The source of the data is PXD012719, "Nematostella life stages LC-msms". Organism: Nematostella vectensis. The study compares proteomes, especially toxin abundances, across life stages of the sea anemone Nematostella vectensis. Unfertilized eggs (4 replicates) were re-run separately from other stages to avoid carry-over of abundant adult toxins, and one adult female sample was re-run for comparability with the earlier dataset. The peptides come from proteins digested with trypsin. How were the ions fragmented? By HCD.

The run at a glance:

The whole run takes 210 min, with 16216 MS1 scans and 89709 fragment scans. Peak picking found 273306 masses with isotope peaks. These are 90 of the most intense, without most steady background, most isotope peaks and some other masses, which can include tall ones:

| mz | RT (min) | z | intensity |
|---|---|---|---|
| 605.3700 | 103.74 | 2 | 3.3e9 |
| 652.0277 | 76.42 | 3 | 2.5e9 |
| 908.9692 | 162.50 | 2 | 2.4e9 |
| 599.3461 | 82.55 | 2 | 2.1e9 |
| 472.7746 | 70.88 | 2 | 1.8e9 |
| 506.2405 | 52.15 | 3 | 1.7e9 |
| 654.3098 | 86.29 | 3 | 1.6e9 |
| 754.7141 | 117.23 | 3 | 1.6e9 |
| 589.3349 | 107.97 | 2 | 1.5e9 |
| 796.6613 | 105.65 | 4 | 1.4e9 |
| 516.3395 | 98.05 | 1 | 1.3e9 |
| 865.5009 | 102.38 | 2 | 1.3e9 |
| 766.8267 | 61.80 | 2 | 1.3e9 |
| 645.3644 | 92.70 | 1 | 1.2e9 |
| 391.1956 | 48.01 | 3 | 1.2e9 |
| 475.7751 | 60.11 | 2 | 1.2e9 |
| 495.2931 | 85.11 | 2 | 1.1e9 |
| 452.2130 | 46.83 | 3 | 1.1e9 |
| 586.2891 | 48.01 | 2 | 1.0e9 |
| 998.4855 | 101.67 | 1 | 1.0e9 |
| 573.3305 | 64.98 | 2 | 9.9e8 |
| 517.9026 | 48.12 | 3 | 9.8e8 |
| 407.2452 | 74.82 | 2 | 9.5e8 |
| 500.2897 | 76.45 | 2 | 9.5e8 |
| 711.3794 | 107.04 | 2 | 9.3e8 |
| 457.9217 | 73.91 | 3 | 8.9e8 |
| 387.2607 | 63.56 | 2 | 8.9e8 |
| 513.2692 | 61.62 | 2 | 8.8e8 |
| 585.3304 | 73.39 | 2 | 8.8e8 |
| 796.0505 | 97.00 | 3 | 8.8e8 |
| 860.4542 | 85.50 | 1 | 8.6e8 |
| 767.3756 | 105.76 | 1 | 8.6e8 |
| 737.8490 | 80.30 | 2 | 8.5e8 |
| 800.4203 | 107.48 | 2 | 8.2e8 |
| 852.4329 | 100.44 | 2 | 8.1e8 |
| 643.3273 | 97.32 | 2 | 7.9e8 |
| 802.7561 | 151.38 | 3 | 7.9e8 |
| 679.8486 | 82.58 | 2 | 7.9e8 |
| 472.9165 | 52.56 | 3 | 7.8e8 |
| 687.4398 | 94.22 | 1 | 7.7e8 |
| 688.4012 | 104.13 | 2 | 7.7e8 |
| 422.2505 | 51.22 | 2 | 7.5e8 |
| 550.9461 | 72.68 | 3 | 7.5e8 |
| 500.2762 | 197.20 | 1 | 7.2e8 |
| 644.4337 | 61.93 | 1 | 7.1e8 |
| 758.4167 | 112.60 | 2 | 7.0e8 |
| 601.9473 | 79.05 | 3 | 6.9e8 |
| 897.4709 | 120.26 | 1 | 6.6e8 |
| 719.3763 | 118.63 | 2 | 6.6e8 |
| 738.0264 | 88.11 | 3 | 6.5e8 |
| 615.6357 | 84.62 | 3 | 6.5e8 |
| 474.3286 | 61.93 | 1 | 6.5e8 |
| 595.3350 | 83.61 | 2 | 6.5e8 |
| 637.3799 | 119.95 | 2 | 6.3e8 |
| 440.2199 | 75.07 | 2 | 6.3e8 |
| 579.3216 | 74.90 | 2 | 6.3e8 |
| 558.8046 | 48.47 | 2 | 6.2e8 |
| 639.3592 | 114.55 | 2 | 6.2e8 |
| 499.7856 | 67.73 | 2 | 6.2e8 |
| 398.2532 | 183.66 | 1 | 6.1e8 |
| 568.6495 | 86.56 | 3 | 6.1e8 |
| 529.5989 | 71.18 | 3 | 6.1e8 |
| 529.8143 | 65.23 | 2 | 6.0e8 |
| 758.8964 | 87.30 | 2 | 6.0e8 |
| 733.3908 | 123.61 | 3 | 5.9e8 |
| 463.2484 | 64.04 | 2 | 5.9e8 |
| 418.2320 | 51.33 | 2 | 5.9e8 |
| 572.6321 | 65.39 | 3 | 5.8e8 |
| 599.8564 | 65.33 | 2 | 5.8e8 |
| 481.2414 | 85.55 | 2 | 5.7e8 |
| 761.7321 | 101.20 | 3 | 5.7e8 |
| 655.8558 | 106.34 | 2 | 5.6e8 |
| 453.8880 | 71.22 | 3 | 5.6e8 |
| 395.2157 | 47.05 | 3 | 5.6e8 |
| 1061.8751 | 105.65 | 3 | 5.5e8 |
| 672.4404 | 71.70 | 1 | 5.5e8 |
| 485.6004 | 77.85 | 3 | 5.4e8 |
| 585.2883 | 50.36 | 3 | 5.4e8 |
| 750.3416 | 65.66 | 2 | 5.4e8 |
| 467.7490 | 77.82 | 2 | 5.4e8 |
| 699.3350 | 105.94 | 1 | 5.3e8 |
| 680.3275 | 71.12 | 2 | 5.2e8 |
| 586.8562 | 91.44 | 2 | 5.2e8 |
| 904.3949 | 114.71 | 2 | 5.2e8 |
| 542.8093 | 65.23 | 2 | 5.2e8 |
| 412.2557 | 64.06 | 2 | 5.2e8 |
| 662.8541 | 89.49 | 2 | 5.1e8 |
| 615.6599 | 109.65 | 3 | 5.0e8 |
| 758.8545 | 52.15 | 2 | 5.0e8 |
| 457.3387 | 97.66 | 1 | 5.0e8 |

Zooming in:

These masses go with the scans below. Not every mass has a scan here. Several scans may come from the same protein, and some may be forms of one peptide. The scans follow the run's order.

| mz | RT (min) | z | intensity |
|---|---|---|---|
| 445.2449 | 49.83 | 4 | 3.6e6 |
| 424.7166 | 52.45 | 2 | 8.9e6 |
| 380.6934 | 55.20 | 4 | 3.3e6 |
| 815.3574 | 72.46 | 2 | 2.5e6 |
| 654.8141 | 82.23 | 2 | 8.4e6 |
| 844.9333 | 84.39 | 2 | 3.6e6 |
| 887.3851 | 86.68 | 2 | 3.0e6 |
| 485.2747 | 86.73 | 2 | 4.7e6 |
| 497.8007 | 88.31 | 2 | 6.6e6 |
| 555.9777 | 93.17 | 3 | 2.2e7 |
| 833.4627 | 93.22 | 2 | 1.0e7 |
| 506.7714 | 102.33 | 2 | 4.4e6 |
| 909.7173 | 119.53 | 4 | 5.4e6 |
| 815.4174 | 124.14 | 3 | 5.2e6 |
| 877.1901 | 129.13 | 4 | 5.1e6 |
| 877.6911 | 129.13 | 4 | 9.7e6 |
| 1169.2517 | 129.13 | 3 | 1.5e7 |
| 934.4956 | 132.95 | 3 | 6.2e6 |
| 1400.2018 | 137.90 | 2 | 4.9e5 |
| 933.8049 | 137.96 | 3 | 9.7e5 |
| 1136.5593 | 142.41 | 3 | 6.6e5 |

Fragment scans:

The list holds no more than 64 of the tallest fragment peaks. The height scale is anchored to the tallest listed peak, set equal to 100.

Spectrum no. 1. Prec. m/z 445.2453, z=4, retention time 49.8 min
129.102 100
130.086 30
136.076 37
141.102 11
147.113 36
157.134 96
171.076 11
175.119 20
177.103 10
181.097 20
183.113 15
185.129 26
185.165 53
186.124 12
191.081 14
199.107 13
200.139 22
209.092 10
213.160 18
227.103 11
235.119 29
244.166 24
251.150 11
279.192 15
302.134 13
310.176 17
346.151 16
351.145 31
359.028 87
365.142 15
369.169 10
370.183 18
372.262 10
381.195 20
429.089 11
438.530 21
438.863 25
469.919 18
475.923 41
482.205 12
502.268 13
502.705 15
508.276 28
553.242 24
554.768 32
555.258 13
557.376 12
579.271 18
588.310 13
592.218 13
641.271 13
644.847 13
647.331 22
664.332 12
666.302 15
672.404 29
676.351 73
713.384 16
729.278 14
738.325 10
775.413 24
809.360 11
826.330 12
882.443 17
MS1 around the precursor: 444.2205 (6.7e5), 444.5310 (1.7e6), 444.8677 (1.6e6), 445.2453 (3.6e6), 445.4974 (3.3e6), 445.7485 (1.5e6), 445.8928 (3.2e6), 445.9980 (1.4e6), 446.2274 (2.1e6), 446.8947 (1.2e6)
Peak annotations:
y1-H2O 129.102
y1-NH3 130.086
y1 147.113
a2 157.134
b2 185.129
y2 244.166
y5++ 279.192
y3 372.262
y12+++ 475.923
y13+++ 508.276
y5 557.376
y10++ 588.310
y11++ 644.847
y6 672.404
y12++ 713.384
int(PHITC[Carbamidomethyl]E) 738.325
Best candidate: ALAPHITC[Carbamidomethyl]EIDGKKPK
Est. probability: 99%
From: ShKT domain-containing protein (NEMVEDRAFT_v1g198760, A7RLA1)

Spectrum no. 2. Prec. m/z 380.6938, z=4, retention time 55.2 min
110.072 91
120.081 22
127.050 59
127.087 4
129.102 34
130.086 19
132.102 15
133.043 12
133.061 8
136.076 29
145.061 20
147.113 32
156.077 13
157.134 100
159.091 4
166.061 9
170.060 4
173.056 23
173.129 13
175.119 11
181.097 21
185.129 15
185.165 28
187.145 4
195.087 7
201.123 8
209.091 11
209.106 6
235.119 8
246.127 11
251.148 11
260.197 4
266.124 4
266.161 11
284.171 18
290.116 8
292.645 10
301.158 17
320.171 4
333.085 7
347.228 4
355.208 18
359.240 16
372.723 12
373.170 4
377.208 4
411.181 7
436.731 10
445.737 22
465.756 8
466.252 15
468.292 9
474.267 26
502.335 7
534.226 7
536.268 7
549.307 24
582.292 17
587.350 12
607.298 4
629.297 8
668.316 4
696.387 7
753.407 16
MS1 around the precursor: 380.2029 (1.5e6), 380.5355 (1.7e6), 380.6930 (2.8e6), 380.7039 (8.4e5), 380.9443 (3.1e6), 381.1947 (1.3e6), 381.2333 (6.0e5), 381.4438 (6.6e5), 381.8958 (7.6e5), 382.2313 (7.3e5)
Peak annotations: no ion series assigned
Best candidate: no reliable match

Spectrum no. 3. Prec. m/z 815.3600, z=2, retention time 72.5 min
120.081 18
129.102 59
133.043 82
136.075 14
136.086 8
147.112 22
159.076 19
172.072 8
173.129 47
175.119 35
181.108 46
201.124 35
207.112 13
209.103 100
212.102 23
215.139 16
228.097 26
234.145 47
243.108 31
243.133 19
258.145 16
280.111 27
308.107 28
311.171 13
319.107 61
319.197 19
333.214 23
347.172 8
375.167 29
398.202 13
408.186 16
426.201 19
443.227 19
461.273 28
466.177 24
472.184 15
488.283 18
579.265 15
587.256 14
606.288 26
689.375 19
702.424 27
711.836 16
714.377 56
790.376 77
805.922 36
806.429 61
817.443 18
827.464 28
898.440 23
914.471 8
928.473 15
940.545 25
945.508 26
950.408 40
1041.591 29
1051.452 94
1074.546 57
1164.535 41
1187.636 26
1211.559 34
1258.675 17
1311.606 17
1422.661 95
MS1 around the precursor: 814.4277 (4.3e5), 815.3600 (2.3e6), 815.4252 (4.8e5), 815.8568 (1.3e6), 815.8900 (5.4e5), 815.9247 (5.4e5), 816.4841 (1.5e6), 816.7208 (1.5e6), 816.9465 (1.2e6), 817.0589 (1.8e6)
Peak annotations:
Imm-F 120.081
y1-H2O 129.102
Imm-C(cam) 133.043
y1 147.112
b2 159.076
y2-NH3 201.124
b3 319.107
y3 319.197
int(ITC[Carbamidomethyl]) 375.167
b4 466.177
int(PNME) 472.184
b5 579.265
y7 790.376
y8 950.408
y10 1164.535
y11 1311.606
Best candidate: SAC[Carbamidomethyl]FITC[Carbamidomethyl]PNMETAK
Est. probability: 99%
From: Protein CutA homolog (NEMVEDRAFT_v1g247162, A7SSM1)

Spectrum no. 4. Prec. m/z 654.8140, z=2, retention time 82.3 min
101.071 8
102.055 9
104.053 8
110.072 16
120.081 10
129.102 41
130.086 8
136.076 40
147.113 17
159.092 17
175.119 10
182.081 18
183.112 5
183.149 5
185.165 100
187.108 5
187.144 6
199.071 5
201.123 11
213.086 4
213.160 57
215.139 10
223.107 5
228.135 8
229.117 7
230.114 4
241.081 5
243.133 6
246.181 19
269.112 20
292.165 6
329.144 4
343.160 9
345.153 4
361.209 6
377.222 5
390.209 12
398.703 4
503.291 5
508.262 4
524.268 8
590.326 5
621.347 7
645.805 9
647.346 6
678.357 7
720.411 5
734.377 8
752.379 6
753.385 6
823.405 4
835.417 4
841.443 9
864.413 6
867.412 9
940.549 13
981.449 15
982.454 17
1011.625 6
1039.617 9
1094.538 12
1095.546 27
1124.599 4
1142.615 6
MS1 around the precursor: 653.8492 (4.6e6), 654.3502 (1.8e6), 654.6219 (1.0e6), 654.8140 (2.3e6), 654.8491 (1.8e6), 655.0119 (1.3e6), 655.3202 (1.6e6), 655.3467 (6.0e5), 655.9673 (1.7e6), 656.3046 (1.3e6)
Peak annotations:
a1 101.071
Imm-E 102.055
Imm-M 104.053
y1-H2O 129.102
y1-NH3 130.086
y1 147.113
a2 230.114
b2-NH3 241.081
y2 246.181
y3 377.222
y4 508.262
y5 621.347
parent-H2O++ 645.805
y6 720.411
Best candidate: QEDSEVLMMVK
Est. probability: 90%
From: Protein CutA homolog (NEMVEDRAFT_v1g247162, A7SSM1)

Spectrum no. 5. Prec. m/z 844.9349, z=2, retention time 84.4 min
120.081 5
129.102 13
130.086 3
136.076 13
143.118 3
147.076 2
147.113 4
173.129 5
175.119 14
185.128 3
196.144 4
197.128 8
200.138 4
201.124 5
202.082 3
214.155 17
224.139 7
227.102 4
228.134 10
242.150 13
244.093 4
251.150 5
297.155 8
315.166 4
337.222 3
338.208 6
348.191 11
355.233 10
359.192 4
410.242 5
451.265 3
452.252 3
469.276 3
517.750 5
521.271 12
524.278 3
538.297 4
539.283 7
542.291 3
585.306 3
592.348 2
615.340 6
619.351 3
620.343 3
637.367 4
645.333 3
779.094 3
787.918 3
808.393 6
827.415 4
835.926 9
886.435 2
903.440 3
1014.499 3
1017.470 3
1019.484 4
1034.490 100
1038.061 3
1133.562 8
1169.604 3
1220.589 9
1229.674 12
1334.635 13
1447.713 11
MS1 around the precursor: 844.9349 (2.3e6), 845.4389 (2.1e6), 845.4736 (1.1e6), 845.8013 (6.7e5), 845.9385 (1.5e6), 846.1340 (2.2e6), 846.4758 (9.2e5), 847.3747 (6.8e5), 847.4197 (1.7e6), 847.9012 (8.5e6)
Peak annotations:
Imm-Y 136.076
y1 175.119
int(VP) 197.128
int(LN-CO) 200.138
int(NS) 202.082
a2 214.155
b2-H2O 224.139
int(PE) 227.102
int(LN) 228.134
b2 242.150
int(QD) 244.093
int(LNS-H2O) 297.155
int(LNS) 315.166
b3-H2O 337.222
b3-NH3 338.208
b3 355.233
b4-H2O 451.265
b4-NH3 452.252
b4 469.276
y8++ 517.750
b5-H2O 538.297
b5-NH3 539.283
b6-H2O 637.367
y5 645.333
y6 808.393
parent-H2O++ 835.926
y8-NH3 1017.470
y8 1034.490
y9 1133.562
y10 1220.589
y11 1334.635
y12 1447.713
Best candidate: QLLNSVPEYNIQDR
Est. probability: 99%
From: Uncharacterized protein (NEMVEDRAFT_v1g4093, A7T5M7)

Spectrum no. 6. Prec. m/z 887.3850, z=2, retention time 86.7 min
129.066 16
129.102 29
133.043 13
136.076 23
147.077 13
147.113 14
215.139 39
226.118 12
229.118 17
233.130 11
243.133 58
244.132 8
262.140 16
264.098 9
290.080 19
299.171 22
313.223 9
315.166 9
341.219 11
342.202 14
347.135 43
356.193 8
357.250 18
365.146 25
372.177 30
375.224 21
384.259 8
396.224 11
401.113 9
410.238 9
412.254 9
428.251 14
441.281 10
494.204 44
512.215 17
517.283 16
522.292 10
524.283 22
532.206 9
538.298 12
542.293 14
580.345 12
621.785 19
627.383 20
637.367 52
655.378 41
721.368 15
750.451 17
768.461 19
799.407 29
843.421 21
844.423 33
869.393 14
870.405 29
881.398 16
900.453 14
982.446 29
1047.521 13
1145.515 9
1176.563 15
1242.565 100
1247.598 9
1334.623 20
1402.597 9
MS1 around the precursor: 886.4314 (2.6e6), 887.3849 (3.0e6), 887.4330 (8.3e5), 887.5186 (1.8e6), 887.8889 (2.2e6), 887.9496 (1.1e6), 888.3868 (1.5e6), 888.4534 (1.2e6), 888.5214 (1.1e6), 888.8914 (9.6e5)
Peak annotations:
y1-H2O 129.102
Imm-C(cam) 133.043
Imm-Y 136.076
y1 147.113
a2 215.139
b2 243.133
y3 357.250
b3 372.177
y4 517.283
b4 532.206
y10++ 621.785
y6 721.368
y7 881.398
y8 982.446
y9 1145.515
y10 1242.565
y11 1402.597
Best candidate: LEEC[Carbamidomethyl]PYTC[Carbamidomethyl]GFC[Carbamidomethyl]PLK
Est. probability: 99%
From: ShKT domain-containing protein (NEMVEDRAFT_v1g198760, A7RLA1)

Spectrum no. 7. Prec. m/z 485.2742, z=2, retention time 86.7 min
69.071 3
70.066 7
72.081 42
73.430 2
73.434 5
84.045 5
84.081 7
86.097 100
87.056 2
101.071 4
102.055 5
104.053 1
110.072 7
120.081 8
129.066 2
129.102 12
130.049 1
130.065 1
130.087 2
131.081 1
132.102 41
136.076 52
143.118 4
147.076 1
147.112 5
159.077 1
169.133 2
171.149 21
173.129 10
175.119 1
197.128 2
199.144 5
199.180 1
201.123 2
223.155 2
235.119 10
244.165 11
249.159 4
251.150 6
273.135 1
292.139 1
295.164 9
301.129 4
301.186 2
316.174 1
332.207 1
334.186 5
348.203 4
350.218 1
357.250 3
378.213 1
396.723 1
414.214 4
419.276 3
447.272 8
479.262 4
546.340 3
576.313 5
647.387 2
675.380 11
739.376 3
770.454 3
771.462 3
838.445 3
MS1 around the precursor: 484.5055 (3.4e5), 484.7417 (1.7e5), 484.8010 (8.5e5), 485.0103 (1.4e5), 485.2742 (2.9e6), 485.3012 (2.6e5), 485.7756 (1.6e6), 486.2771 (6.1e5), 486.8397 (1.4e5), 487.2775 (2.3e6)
Peak annotations:
Imm-P 70.066
Imm-V 72.081
Imm-E-H2O 84.045
Imm-L/I 86.097
Imm-E 102.055
Imm-H 110.072
y1 132.102
Imm-Y 136.076
a2 169.133
b2 197.128
int(HL-CO) 223.155
int(PH) 235.119
int(HL) 251.150
y2 295.164
b3-H2O 316.174
b3 334.186
int(PHL) 348.203
int(HLV) 350.218
a4 419.276
b4 447.272
int(HLVE) 479.262
b5 546.340
int(PHLVE) 576.313
a6 647.387
b6 675.380
int(PHLVEY) 739.376
b7 838.445
Best candidate: VPHLVEYI
Est. probability: 95%
From: Protein CutA homolog (NEMVEDRAFT_v1g247162, A7SSM1)

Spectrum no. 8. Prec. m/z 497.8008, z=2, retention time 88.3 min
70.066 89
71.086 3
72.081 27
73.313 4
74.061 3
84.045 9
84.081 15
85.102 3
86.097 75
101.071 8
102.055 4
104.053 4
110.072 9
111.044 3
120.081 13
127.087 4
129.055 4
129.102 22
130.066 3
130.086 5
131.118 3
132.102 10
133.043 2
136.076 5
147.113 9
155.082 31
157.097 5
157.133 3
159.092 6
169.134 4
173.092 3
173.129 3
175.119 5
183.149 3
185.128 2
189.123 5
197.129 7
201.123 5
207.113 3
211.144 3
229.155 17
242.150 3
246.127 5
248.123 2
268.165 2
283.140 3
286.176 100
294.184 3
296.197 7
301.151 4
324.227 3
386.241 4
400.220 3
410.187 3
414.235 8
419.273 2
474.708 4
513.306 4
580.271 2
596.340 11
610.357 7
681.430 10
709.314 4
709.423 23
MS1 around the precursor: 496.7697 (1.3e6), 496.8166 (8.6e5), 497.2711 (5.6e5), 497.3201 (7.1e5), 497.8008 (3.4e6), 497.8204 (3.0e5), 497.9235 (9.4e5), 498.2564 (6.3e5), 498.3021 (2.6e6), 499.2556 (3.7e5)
Peak annotations:
Imm-P 70.066
Imm-V 72.081
Imm-K-NH3 84.081
Imm-L/I 86.097
int(PG-CO) 127.087
y1 132.102
int(PG) 155.082
int(PV-CO) 169.134
int(IP-CO) 183.149
y2 189.123
int(PV) 197.129
int(IP) 211.144
y3-H2O 268.165
b3-H2O 283.140
y3 286.176
int(PVV) 296.197
b3 301.151
a4 386.241
b4 414.235
b6 610.357
a7 681.430
b7 709.423
Best candidate: KGDIPVVPGL
Est. probability: 99%
From: DOMON domain-containing protein (NEMVEDRAFT_v1g208842, A7S9I0)

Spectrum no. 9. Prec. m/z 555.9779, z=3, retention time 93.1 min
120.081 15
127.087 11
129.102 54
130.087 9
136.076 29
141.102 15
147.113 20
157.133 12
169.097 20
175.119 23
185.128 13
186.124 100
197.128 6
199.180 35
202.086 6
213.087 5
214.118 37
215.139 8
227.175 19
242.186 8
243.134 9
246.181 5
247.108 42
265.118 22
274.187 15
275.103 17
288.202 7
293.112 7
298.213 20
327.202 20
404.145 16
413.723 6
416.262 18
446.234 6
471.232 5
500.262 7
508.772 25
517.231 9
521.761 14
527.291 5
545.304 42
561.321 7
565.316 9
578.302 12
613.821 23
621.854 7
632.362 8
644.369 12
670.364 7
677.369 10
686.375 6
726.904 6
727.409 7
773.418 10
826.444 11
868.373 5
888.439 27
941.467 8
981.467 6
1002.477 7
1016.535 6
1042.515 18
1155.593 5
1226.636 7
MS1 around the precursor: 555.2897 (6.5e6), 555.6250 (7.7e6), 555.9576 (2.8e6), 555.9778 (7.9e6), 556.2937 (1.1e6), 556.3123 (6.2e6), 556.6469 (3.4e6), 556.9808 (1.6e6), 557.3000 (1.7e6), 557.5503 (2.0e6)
Peak annotations:
y1-H2O 129.102
y1-NH3 130.087
y1 147.113
a2 186.124
b2 214.118
y2 246.181
int(LIA) 298.213
b3 327.202
y8++ 413.723
y9++ 471.232
y10++ 521.761
y5 561.321
y11++ 578.302
y12++ 613.821
y6 632.362
y13++ 670.364
y14++ 726.904
y14++ isotope 727.409
y8 826.444
y9 941.467
y10 1042.515
y11 1155.593
y12 1226.636
Best candidate: NVLIALTDGHASDLVK
Est. probability: 99%
From: VWFA domain-containing protein (NEMVEDRAFT_v1g133516, A7SV23)

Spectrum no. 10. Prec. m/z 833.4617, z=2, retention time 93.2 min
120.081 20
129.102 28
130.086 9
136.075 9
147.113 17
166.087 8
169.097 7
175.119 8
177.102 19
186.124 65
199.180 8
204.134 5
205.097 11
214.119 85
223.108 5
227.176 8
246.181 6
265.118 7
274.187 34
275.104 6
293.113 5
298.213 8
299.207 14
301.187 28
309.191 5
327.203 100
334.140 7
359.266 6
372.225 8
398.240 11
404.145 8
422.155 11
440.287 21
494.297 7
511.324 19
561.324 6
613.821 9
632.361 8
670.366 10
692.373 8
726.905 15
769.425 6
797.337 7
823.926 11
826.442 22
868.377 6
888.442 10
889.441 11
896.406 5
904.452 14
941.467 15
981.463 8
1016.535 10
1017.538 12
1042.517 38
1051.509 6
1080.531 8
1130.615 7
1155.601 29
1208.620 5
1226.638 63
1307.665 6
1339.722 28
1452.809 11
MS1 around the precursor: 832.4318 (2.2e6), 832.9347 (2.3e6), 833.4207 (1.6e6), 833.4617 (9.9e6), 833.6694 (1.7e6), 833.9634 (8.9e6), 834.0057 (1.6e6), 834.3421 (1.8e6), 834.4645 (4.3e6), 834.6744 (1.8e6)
The same neutral mass as scan 9, at another charge and at about the same time. Recurring here: that scan's y8, y9, y10, y11, y12, y12++, y13++ and y14++.
Peak annotations:
y1-H2O 129.102
y1-NH3 130.086
y1 147.113
a2 186.124
int(LI-CO) 199.180
b2 214.119
int(LI) 227.176
y2 246.181
int(LIA) 298.213
a3 299.207
b3-H2O 309.191
b3 327.203
y3 359.266
b4 440.287
b5-NH3 494.297
b5 511.324
y5 561.324
y12++ 613.821
y6 632.361
y13++ 670.366
y14++ 726.905
y7 769.425
y8 826.442
y9 941.467
b10-NH3 1017.538
y10 1042.517
y11 1155.601
y12-H2O 1208.620
y12 1226.638
b13 1307.665
y13 1339.722
y14 1452.809
Best candidate: NVLIALTDGHASDLVK
Est. probability: 99%
From: VWFA domain-containing protein (NEMVEDRAFT_v1g133516, A7SV23)

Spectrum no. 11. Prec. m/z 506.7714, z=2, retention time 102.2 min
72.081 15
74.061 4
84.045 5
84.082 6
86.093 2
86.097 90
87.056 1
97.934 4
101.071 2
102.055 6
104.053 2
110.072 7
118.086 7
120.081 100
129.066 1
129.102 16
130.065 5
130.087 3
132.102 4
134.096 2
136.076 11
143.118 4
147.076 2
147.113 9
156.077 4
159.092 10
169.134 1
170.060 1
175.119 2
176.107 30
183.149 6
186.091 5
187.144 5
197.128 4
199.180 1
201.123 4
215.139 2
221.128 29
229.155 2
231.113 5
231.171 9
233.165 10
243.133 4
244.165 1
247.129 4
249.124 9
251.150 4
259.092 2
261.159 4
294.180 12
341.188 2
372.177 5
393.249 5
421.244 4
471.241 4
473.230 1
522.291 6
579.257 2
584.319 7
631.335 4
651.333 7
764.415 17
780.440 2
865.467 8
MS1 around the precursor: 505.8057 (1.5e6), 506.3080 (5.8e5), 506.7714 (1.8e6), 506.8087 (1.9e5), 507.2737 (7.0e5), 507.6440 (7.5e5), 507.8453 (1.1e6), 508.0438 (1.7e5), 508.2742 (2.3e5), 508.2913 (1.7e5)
Peak annotations:
Imm-V 72.081
Imm-T 74.061
Imm-E-H2O 84.045
Imm-K-NH3 84.082
Imm-L/I 86.097
Imm-E 102.055
Imm-F 120.081
y1-H2O 129.102
y1-NH3 130.087
y1 147.113
int(TL-CO) 187.144
int(TL-H2O) 197.128
int(TL) 215.139
a2 221.128
b2-H2O 231.113
int(LE) 243.133
b2 249.124
int(EE) 259.092
y2 294.180
int(LEE) 372.177
y3 393.249
int(LEEV) 471.241
y4 522.291
y5 651.333
y6 764.415
y7 865.467
Best candidate: FTLEEVFK
Est. probability: 99%
From: VWFA domain-containing protein (NEMVEDRAFT_v1g133516, A7SV23)

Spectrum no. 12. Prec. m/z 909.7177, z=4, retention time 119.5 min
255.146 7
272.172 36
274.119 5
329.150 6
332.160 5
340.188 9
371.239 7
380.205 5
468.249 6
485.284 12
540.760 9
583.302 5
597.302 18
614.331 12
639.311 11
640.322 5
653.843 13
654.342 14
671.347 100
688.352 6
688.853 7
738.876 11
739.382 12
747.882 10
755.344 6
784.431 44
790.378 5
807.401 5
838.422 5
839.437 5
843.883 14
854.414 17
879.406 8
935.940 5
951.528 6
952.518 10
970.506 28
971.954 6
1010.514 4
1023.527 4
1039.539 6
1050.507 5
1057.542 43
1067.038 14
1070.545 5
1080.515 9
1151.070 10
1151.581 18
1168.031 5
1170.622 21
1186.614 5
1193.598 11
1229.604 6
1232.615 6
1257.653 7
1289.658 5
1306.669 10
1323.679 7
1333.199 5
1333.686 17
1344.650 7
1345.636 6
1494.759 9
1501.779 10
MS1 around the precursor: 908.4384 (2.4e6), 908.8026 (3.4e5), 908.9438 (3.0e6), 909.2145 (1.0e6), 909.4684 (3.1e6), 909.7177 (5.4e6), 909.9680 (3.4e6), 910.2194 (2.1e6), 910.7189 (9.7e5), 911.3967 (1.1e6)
Peak annotations:
y2-NH3 255.146
y2 272.172
int(SW) 274.119
int(PAY) 332.160
int(PEI) 340.188
y3 371.239
b3 380.205
y4-NH3 468.249
y4 485.284
b9++ 540.760
b10++ 597.302
y5 614.331
int(PIEQGN) 639.311
b5 640.322
b11++ 653.843
b11++ isotope 654.342
y6 671.347
b12-H2O++ 688.352
b12-NH3++ 688.853
b13-H2O++ 738.876
b13-H2O++ isotope 739.382
b13++ 747.882
b6 755.344
y7 784.431
b7 854.414
y8 970.506
y9-H2O 1039.539
y9 1057.542
b19++ 1067.038
y19++ 1070.545
b9 1080.515
b21++ 1151.070
b21++ isotope 1151.581
y10 1170.622
b10 1193.598
b22++ 1232.615
b11-NH3 1289.658
b11 1306.669
b24-H2O++ 1323.679
y24-H2O++ 1333.199
y11 1333.686
b13 1494.759
y13 1501.779
Best candidate: KNHPYDVPEIISTPIEQGNPAYLSWIGENVPR at M+2
Est. probability: 99%
From: Protein CutA homolog (NEMVEDRAFT_v1g247162, A7SSM1)

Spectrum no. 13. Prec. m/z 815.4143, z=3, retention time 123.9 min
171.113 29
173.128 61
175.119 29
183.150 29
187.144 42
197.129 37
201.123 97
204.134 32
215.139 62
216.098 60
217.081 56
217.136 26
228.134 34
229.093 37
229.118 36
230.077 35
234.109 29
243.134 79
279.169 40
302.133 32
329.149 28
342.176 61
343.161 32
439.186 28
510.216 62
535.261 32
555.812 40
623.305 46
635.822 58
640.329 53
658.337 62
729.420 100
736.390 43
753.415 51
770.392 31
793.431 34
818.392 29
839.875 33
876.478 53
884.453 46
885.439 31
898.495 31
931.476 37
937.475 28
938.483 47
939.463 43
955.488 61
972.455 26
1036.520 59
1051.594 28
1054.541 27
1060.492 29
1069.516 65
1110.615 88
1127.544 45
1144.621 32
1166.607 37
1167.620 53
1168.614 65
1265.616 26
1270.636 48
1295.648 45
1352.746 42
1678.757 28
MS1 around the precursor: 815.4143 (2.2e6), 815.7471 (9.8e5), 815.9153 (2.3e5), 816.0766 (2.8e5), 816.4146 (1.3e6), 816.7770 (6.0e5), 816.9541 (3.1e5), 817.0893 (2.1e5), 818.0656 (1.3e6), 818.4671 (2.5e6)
Peak annotations: no ion series assigned
Best candidate: unassigned

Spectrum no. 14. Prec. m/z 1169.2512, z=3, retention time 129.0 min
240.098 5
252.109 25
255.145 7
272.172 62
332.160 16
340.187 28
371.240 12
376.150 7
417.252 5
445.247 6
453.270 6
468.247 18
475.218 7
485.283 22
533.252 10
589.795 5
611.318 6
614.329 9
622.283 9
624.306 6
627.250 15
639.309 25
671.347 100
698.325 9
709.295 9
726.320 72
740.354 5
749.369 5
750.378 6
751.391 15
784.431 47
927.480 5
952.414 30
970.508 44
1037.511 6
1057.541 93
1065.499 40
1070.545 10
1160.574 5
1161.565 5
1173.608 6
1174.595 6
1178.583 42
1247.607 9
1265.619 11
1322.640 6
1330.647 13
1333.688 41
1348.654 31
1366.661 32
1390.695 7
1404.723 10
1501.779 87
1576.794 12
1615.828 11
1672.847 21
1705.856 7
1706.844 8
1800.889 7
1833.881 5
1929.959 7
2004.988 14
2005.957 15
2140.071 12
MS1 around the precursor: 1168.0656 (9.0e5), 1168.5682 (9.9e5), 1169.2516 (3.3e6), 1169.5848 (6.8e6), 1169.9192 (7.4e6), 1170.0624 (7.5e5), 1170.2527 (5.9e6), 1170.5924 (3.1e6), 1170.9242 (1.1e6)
Peak annotations:
b2 252.109
y2-NH3 255.145
y2 272.172
int(PAY) 332.160
int(PEI) 340.187
y3 371.240
int(PYD) 376.150
int(PAYL) 445.247
int(PEII) 453.270
int(PIEQ) 468.247
int(PYDV) 475.218
y4 485.283
b9++ 533.252
b10++ 589.795
y5 614.329
b11-H2O++ 624.306
b5 627.250
int(PIEQGN) 639.309
y6 671.347
a6 698.325
b6-NH3 709.295
b6 726.320
y13++ 751.391
y7 784.431
b8 952.414
y8 970.508
a9 1037.511
y9 1057.541
b9 1065.499
y19++ 1070.545
b10-H2O 1160.574
b10-NH3 1161.565
b10 1178.583
b11-H2O 1247.607
b11 1265.619
y11 1333.688
b12-H2O 1348.654
b12 1366.661
y12 1404.723
y13 1501.779
b14 1576.794
y14 1615.828
y15 1672.847
b15 1705.856
y16 1800.889
y17 1929.959
y19 2140.071
Best candidate: NHPYDVPEIISTPIEQGNPAYLSWIGENVPR
Est. probability: 99%
From: Protein CutA homolog (NEMVEDRAFT_v1g247162, A7SSM1)

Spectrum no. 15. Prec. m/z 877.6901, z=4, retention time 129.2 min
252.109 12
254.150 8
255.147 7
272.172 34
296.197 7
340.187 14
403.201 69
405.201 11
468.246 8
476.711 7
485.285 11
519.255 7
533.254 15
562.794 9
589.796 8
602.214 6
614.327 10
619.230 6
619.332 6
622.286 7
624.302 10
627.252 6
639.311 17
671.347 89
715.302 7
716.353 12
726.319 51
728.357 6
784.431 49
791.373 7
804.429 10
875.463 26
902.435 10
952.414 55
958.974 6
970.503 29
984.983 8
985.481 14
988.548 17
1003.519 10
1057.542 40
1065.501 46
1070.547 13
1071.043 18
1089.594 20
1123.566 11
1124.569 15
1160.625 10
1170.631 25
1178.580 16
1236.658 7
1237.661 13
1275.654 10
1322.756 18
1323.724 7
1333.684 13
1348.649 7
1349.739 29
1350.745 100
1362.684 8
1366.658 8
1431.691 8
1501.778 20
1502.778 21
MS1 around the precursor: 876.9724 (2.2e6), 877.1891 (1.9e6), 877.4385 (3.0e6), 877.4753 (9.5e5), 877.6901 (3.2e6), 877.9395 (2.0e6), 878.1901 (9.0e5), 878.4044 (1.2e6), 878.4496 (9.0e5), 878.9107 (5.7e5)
Peak annotations:
b2 252.109
y2-NH3 255.147
y2 272.172
int(PEI) 340.187
int(PIEQ) 468.246
b8++ 476.711
y4 485.285
b9++ 533.254
b10++ 589.796
y5 614.327
b11-H2O++ 624.302
b5 627.252
int(PIEQGN) 639.311
y6 671.347
b6 726.319
y7 784.431
b8 952.414
y8 970.503
y9 1057.542
b9 1065.501
y19++ 1070.547
y19++ isotope 1071.043
y10 1170.631
b10 1178.580
y11 1333.684
b12-H2O 1348.649
b12 1366.658
y13 1501.778
y13 isotope 1502.778
Best candidate: NHPYDVPEIISTPIEQGNPAYLSWIGENVPR at M+2
Est. probability: 85%
Other contenders: NHPYDVPEIISTPIEQGN[Deamidated]PAYLSWIGENVPR at M+1, probability 10%
From: Protein CutA homolog (NEMVEDRAFT_v1g247162, A7SSM1)

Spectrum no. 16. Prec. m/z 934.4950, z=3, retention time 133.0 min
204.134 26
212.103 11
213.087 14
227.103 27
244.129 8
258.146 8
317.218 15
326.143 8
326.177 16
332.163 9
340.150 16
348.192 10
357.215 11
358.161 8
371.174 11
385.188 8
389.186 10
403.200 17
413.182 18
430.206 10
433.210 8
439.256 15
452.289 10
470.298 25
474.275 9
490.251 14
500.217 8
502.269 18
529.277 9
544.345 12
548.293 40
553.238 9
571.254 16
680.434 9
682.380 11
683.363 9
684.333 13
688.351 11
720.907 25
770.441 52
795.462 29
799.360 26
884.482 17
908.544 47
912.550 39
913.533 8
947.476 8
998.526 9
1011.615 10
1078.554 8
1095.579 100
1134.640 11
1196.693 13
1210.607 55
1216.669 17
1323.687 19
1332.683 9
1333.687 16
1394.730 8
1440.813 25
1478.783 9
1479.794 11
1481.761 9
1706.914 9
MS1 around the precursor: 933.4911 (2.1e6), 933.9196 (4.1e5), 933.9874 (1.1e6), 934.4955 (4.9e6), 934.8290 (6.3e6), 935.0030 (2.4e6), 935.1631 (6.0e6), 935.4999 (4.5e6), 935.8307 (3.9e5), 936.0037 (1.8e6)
Peak annotations:
y2 204.134
int(PN) 212.103
int(PD) 213.087
int(PE) 227.103
int(DK) 244.129
y3 317.218
b3 357.215
int(PEW) 413.182
int(LPDI) 439.256
b4-H2O 452.289
b4 470.298
int(PEWS) 500.217
y5 544.345
y10++ 548.293
int(PEWSA) 571.254
b6 682.380
int(PEWSAI) 684.333
y7 770.441
b7 795.462
y8 884.482
b8 908.544
y17++ 947.476
y9 998.526
y10-NH3 1078.554
y10 1095.579
b10 1134.640
y11 1210.607
y12 1323.687
y13 1394.730
b13 1478.783
b13 isotope 1479.794
y14 1481.761
b15 1706.914
Best candidate: LDKLPDILPEWSAIDPNNPENLLGK
Est. probability: 99%
From: SGNH hydrolase-type esterase domain-containing protein (NEMVEDRAFT_v1g89791, A7RQB2)
Apparently also in the isolation window: EIDAPFGQVPLLVIDDK, charge 2, m/z 935.00; its peaks: b3 358.161, y4 490.251, y9 1011.615, y11 1196.693, y13 1440.813

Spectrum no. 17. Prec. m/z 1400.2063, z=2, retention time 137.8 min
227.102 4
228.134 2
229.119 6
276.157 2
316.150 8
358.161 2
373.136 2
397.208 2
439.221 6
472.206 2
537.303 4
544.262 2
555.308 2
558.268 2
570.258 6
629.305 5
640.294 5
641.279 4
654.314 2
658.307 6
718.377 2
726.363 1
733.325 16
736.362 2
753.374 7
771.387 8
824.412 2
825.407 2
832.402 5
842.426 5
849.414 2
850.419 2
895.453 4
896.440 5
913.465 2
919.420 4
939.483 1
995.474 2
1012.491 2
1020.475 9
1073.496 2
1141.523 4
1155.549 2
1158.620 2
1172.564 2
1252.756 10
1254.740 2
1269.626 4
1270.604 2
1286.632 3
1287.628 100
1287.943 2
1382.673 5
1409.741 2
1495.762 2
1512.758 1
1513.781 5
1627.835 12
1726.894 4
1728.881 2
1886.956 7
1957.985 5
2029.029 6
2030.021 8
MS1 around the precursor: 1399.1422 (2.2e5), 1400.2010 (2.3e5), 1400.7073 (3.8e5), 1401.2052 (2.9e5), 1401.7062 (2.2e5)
Peak annotations:
int(NI) 228.134
int(VE) 229.119
y2 276.157
int(VEE) 358.161
int(EEN) 373.136
b4-H2O 397.208
y3 439.221
int(VEEN) 472.206
b5 544.262
y4 570.258
b6-H2O 640.294
b6-NH3 641.279
b6 658.307
y5 733.325
b7-H2O 753.374
b7 771.387
b8-H2O 824.412
b8-NH3 825.407
y6 832.402
b8 842.426
b9-H2O 895.453
b9-NH3 896.440
b9 913.465
y7 919.420
y8 1020.475
b10 1073.496
b11-NH3 1155.549
b11 1172.564
y11-H2O 1269.626
y11-NH3 1270.604
y11 1287.628
b13-NH3 1382.673
b14-NH3 1495.762
b14 1512.758
y13 1513.781
y14 1627.835
y15 1726.894
y16 1886.956
y17 1957.985
y18 2029.029
y18 isotope 2030.021
Best candidate: SVVEENIAAC[Carbamidomethyl]VNLIPGITSVYMYEK
Est. probability: 98%
From: Protein CutA homolog (NEMVEDRAFT_v1g247162, A7SSM1)

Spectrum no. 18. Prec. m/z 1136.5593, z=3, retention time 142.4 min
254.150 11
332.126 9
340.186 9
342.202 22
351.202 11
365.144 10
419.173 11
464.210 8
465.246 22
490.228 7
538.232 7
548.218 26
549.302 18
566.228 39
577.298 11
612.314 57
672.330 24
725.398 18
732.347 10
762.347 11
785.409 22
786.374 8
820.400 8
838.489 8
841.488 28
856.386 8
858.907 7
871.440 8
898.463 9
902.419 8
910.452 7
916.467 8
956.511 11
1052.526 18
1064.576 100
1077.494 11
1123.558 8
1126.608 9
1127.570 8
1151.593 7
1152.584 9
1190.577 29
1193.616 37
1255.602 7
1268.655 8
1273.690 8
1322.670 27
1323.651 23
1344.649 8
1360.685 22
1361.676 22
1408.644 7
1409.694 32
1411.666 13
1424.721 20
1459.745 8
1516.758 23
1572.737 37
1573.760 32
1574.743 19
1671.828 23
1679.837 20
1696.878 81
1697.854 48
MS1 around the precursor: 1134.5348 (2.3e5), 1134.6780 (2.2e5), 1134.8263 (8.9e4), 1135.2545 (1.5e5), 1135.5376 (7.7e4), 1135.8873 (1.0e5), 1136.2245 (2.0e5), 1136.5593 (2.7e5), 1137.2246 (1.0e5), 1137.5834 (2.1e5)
Peak annotations:
b3 332.126
int(PEL) 340.186
y3 351.202
y4 465.246
a5 538.232
b5-H2O 548.218
b5 566.228
y5 612.314
y6 725.398
b7 762.347
y7 838.489
y9 1064.576
y20-NH3++ 1127.570
y10 1193.616
y11 1322.670
y12 1409.694
y14 1671.828
Best candidate: MAESFPVSATNTQVATVVYSEEPELIFNFGK at M+2
Est. probability: 90%
From: VWFA domain-containing protein (NEMVEDRAFT_v1g133516, A7SV23)

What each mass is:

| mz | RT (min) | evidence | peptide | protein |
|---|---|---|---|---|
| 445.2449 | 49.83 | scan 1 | ALAPHITC[Carbamidomethyl]EIDGKKPK | ShKT domain-containing protein (A7RLA1) |
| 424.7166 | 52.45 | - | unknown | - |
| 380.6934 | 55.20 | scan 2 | unknown | - |
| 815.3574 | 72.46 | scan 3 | SAC[Carbamidomethyl]FITC[Carbamidomethyl]PNMETAK | Protein CutA homolog (A7SSM1) |
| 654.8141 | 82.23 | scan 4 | QEDSEVLMMVK | Protein CutA homolog (A7SSM1) |
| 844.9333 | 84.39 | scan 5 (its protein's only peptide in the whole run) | QLLNSVPEYNIQDR | Uncharacterized protein (A7T5M7) (rests on one peptide) |
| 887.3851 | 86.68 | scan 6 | LEEC[Carbamidomethyl]PYTC[Carbamidomethyl]GFC[Carbamidomethyl]PLK | ShKT domain-containing protein (A7RLA1) |
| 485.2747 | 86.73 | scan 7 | VPHLVEYI | Protein CutA homolog (A7SSM1) |
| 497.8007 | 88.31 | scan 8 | KGDIPVVPGL | DOMON domain-containing protein (A7S9I0) |
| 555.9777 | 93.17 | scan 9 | NVLIALTDGHASDLVK | VWFA domain-containing protein (A7SV23) |
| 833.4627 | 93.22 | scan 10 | NVLIALTDGHASDLVK | VWFA domain-containing protein (A7SV23) |
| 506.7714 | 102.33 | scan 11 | FTLEEVFK | VWFA domain-containing protein (A7SV23) |
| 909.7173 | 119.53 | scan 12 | KNHPYDVPEIISTPIEQGNPAYLSWIGENVPR at M+2 | Protein CutA homolog (A7SSM1) |
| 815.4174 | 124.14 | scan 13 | unknown | - |
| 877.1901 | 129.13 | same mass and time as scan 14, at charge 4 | NHPYDVPEIISTPIEQGNPAYLSWIGENVPR | Protein CutA homolog (A7SSM1) |
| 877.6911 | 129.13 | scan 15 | NHPYDVPEIISTPIEQGNPAYLSWIGENVPR at M+2 | Protein CutA homolog (A7SSM1) |
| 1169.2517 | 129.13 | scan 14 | NHPYDVPEIISTPIEQGNPAYLSWIGENVPR | Protein CutA homolog (A7SSM1) |
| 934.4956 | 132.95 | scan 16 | LDKLPDILPEWSAIDPNNPENLLGK | SGNH hydrolase-type esterase domain-containing protein (A7RQB2) |
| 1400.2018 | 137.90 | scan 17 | SVVEENIAAC[Carbamidomethyl]VNLIPGITSVYMYEK | Protein CutA homolog (A7SSM1) |
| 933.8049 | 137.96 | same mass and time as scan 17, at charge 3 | SVVEENIAAC[Carbamidomethyl]VNLIPGITSVYMYEK | Protein CutA homolog (A7SSM1) |
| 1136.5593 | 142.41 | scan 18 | MAESFPVSATNTQVATVVYSEEPELIFNFGK at M+2 | VWFA domain-containing protein (A7SV23) |

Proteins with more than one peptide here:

- Scans 1 and 6: 2 peptides of ShKT domain-containing protein (NEMVEDRAFT_v1g198760, A7RLA1). These scans cover residues 349-378 of its 451 residues.
- Scans 3, 4, 7, 12, 14, 15 and 17: 6 peptides of Protein CutA homolog (NEMVEDRAFT_v1g247162, A7SSM1). These scans cover residues 11-24, 29-53, 56-66, 72-79 and 81-112 of its 112 residues.
- Scans 9, 10, 11 and 18: 3 peptides of VWFA domain-containing protein (NEMVEDRAFT_v1g133516, A7SV23). These scans cover residues 33-63, 92-99 and 107-122 of its 180 residues.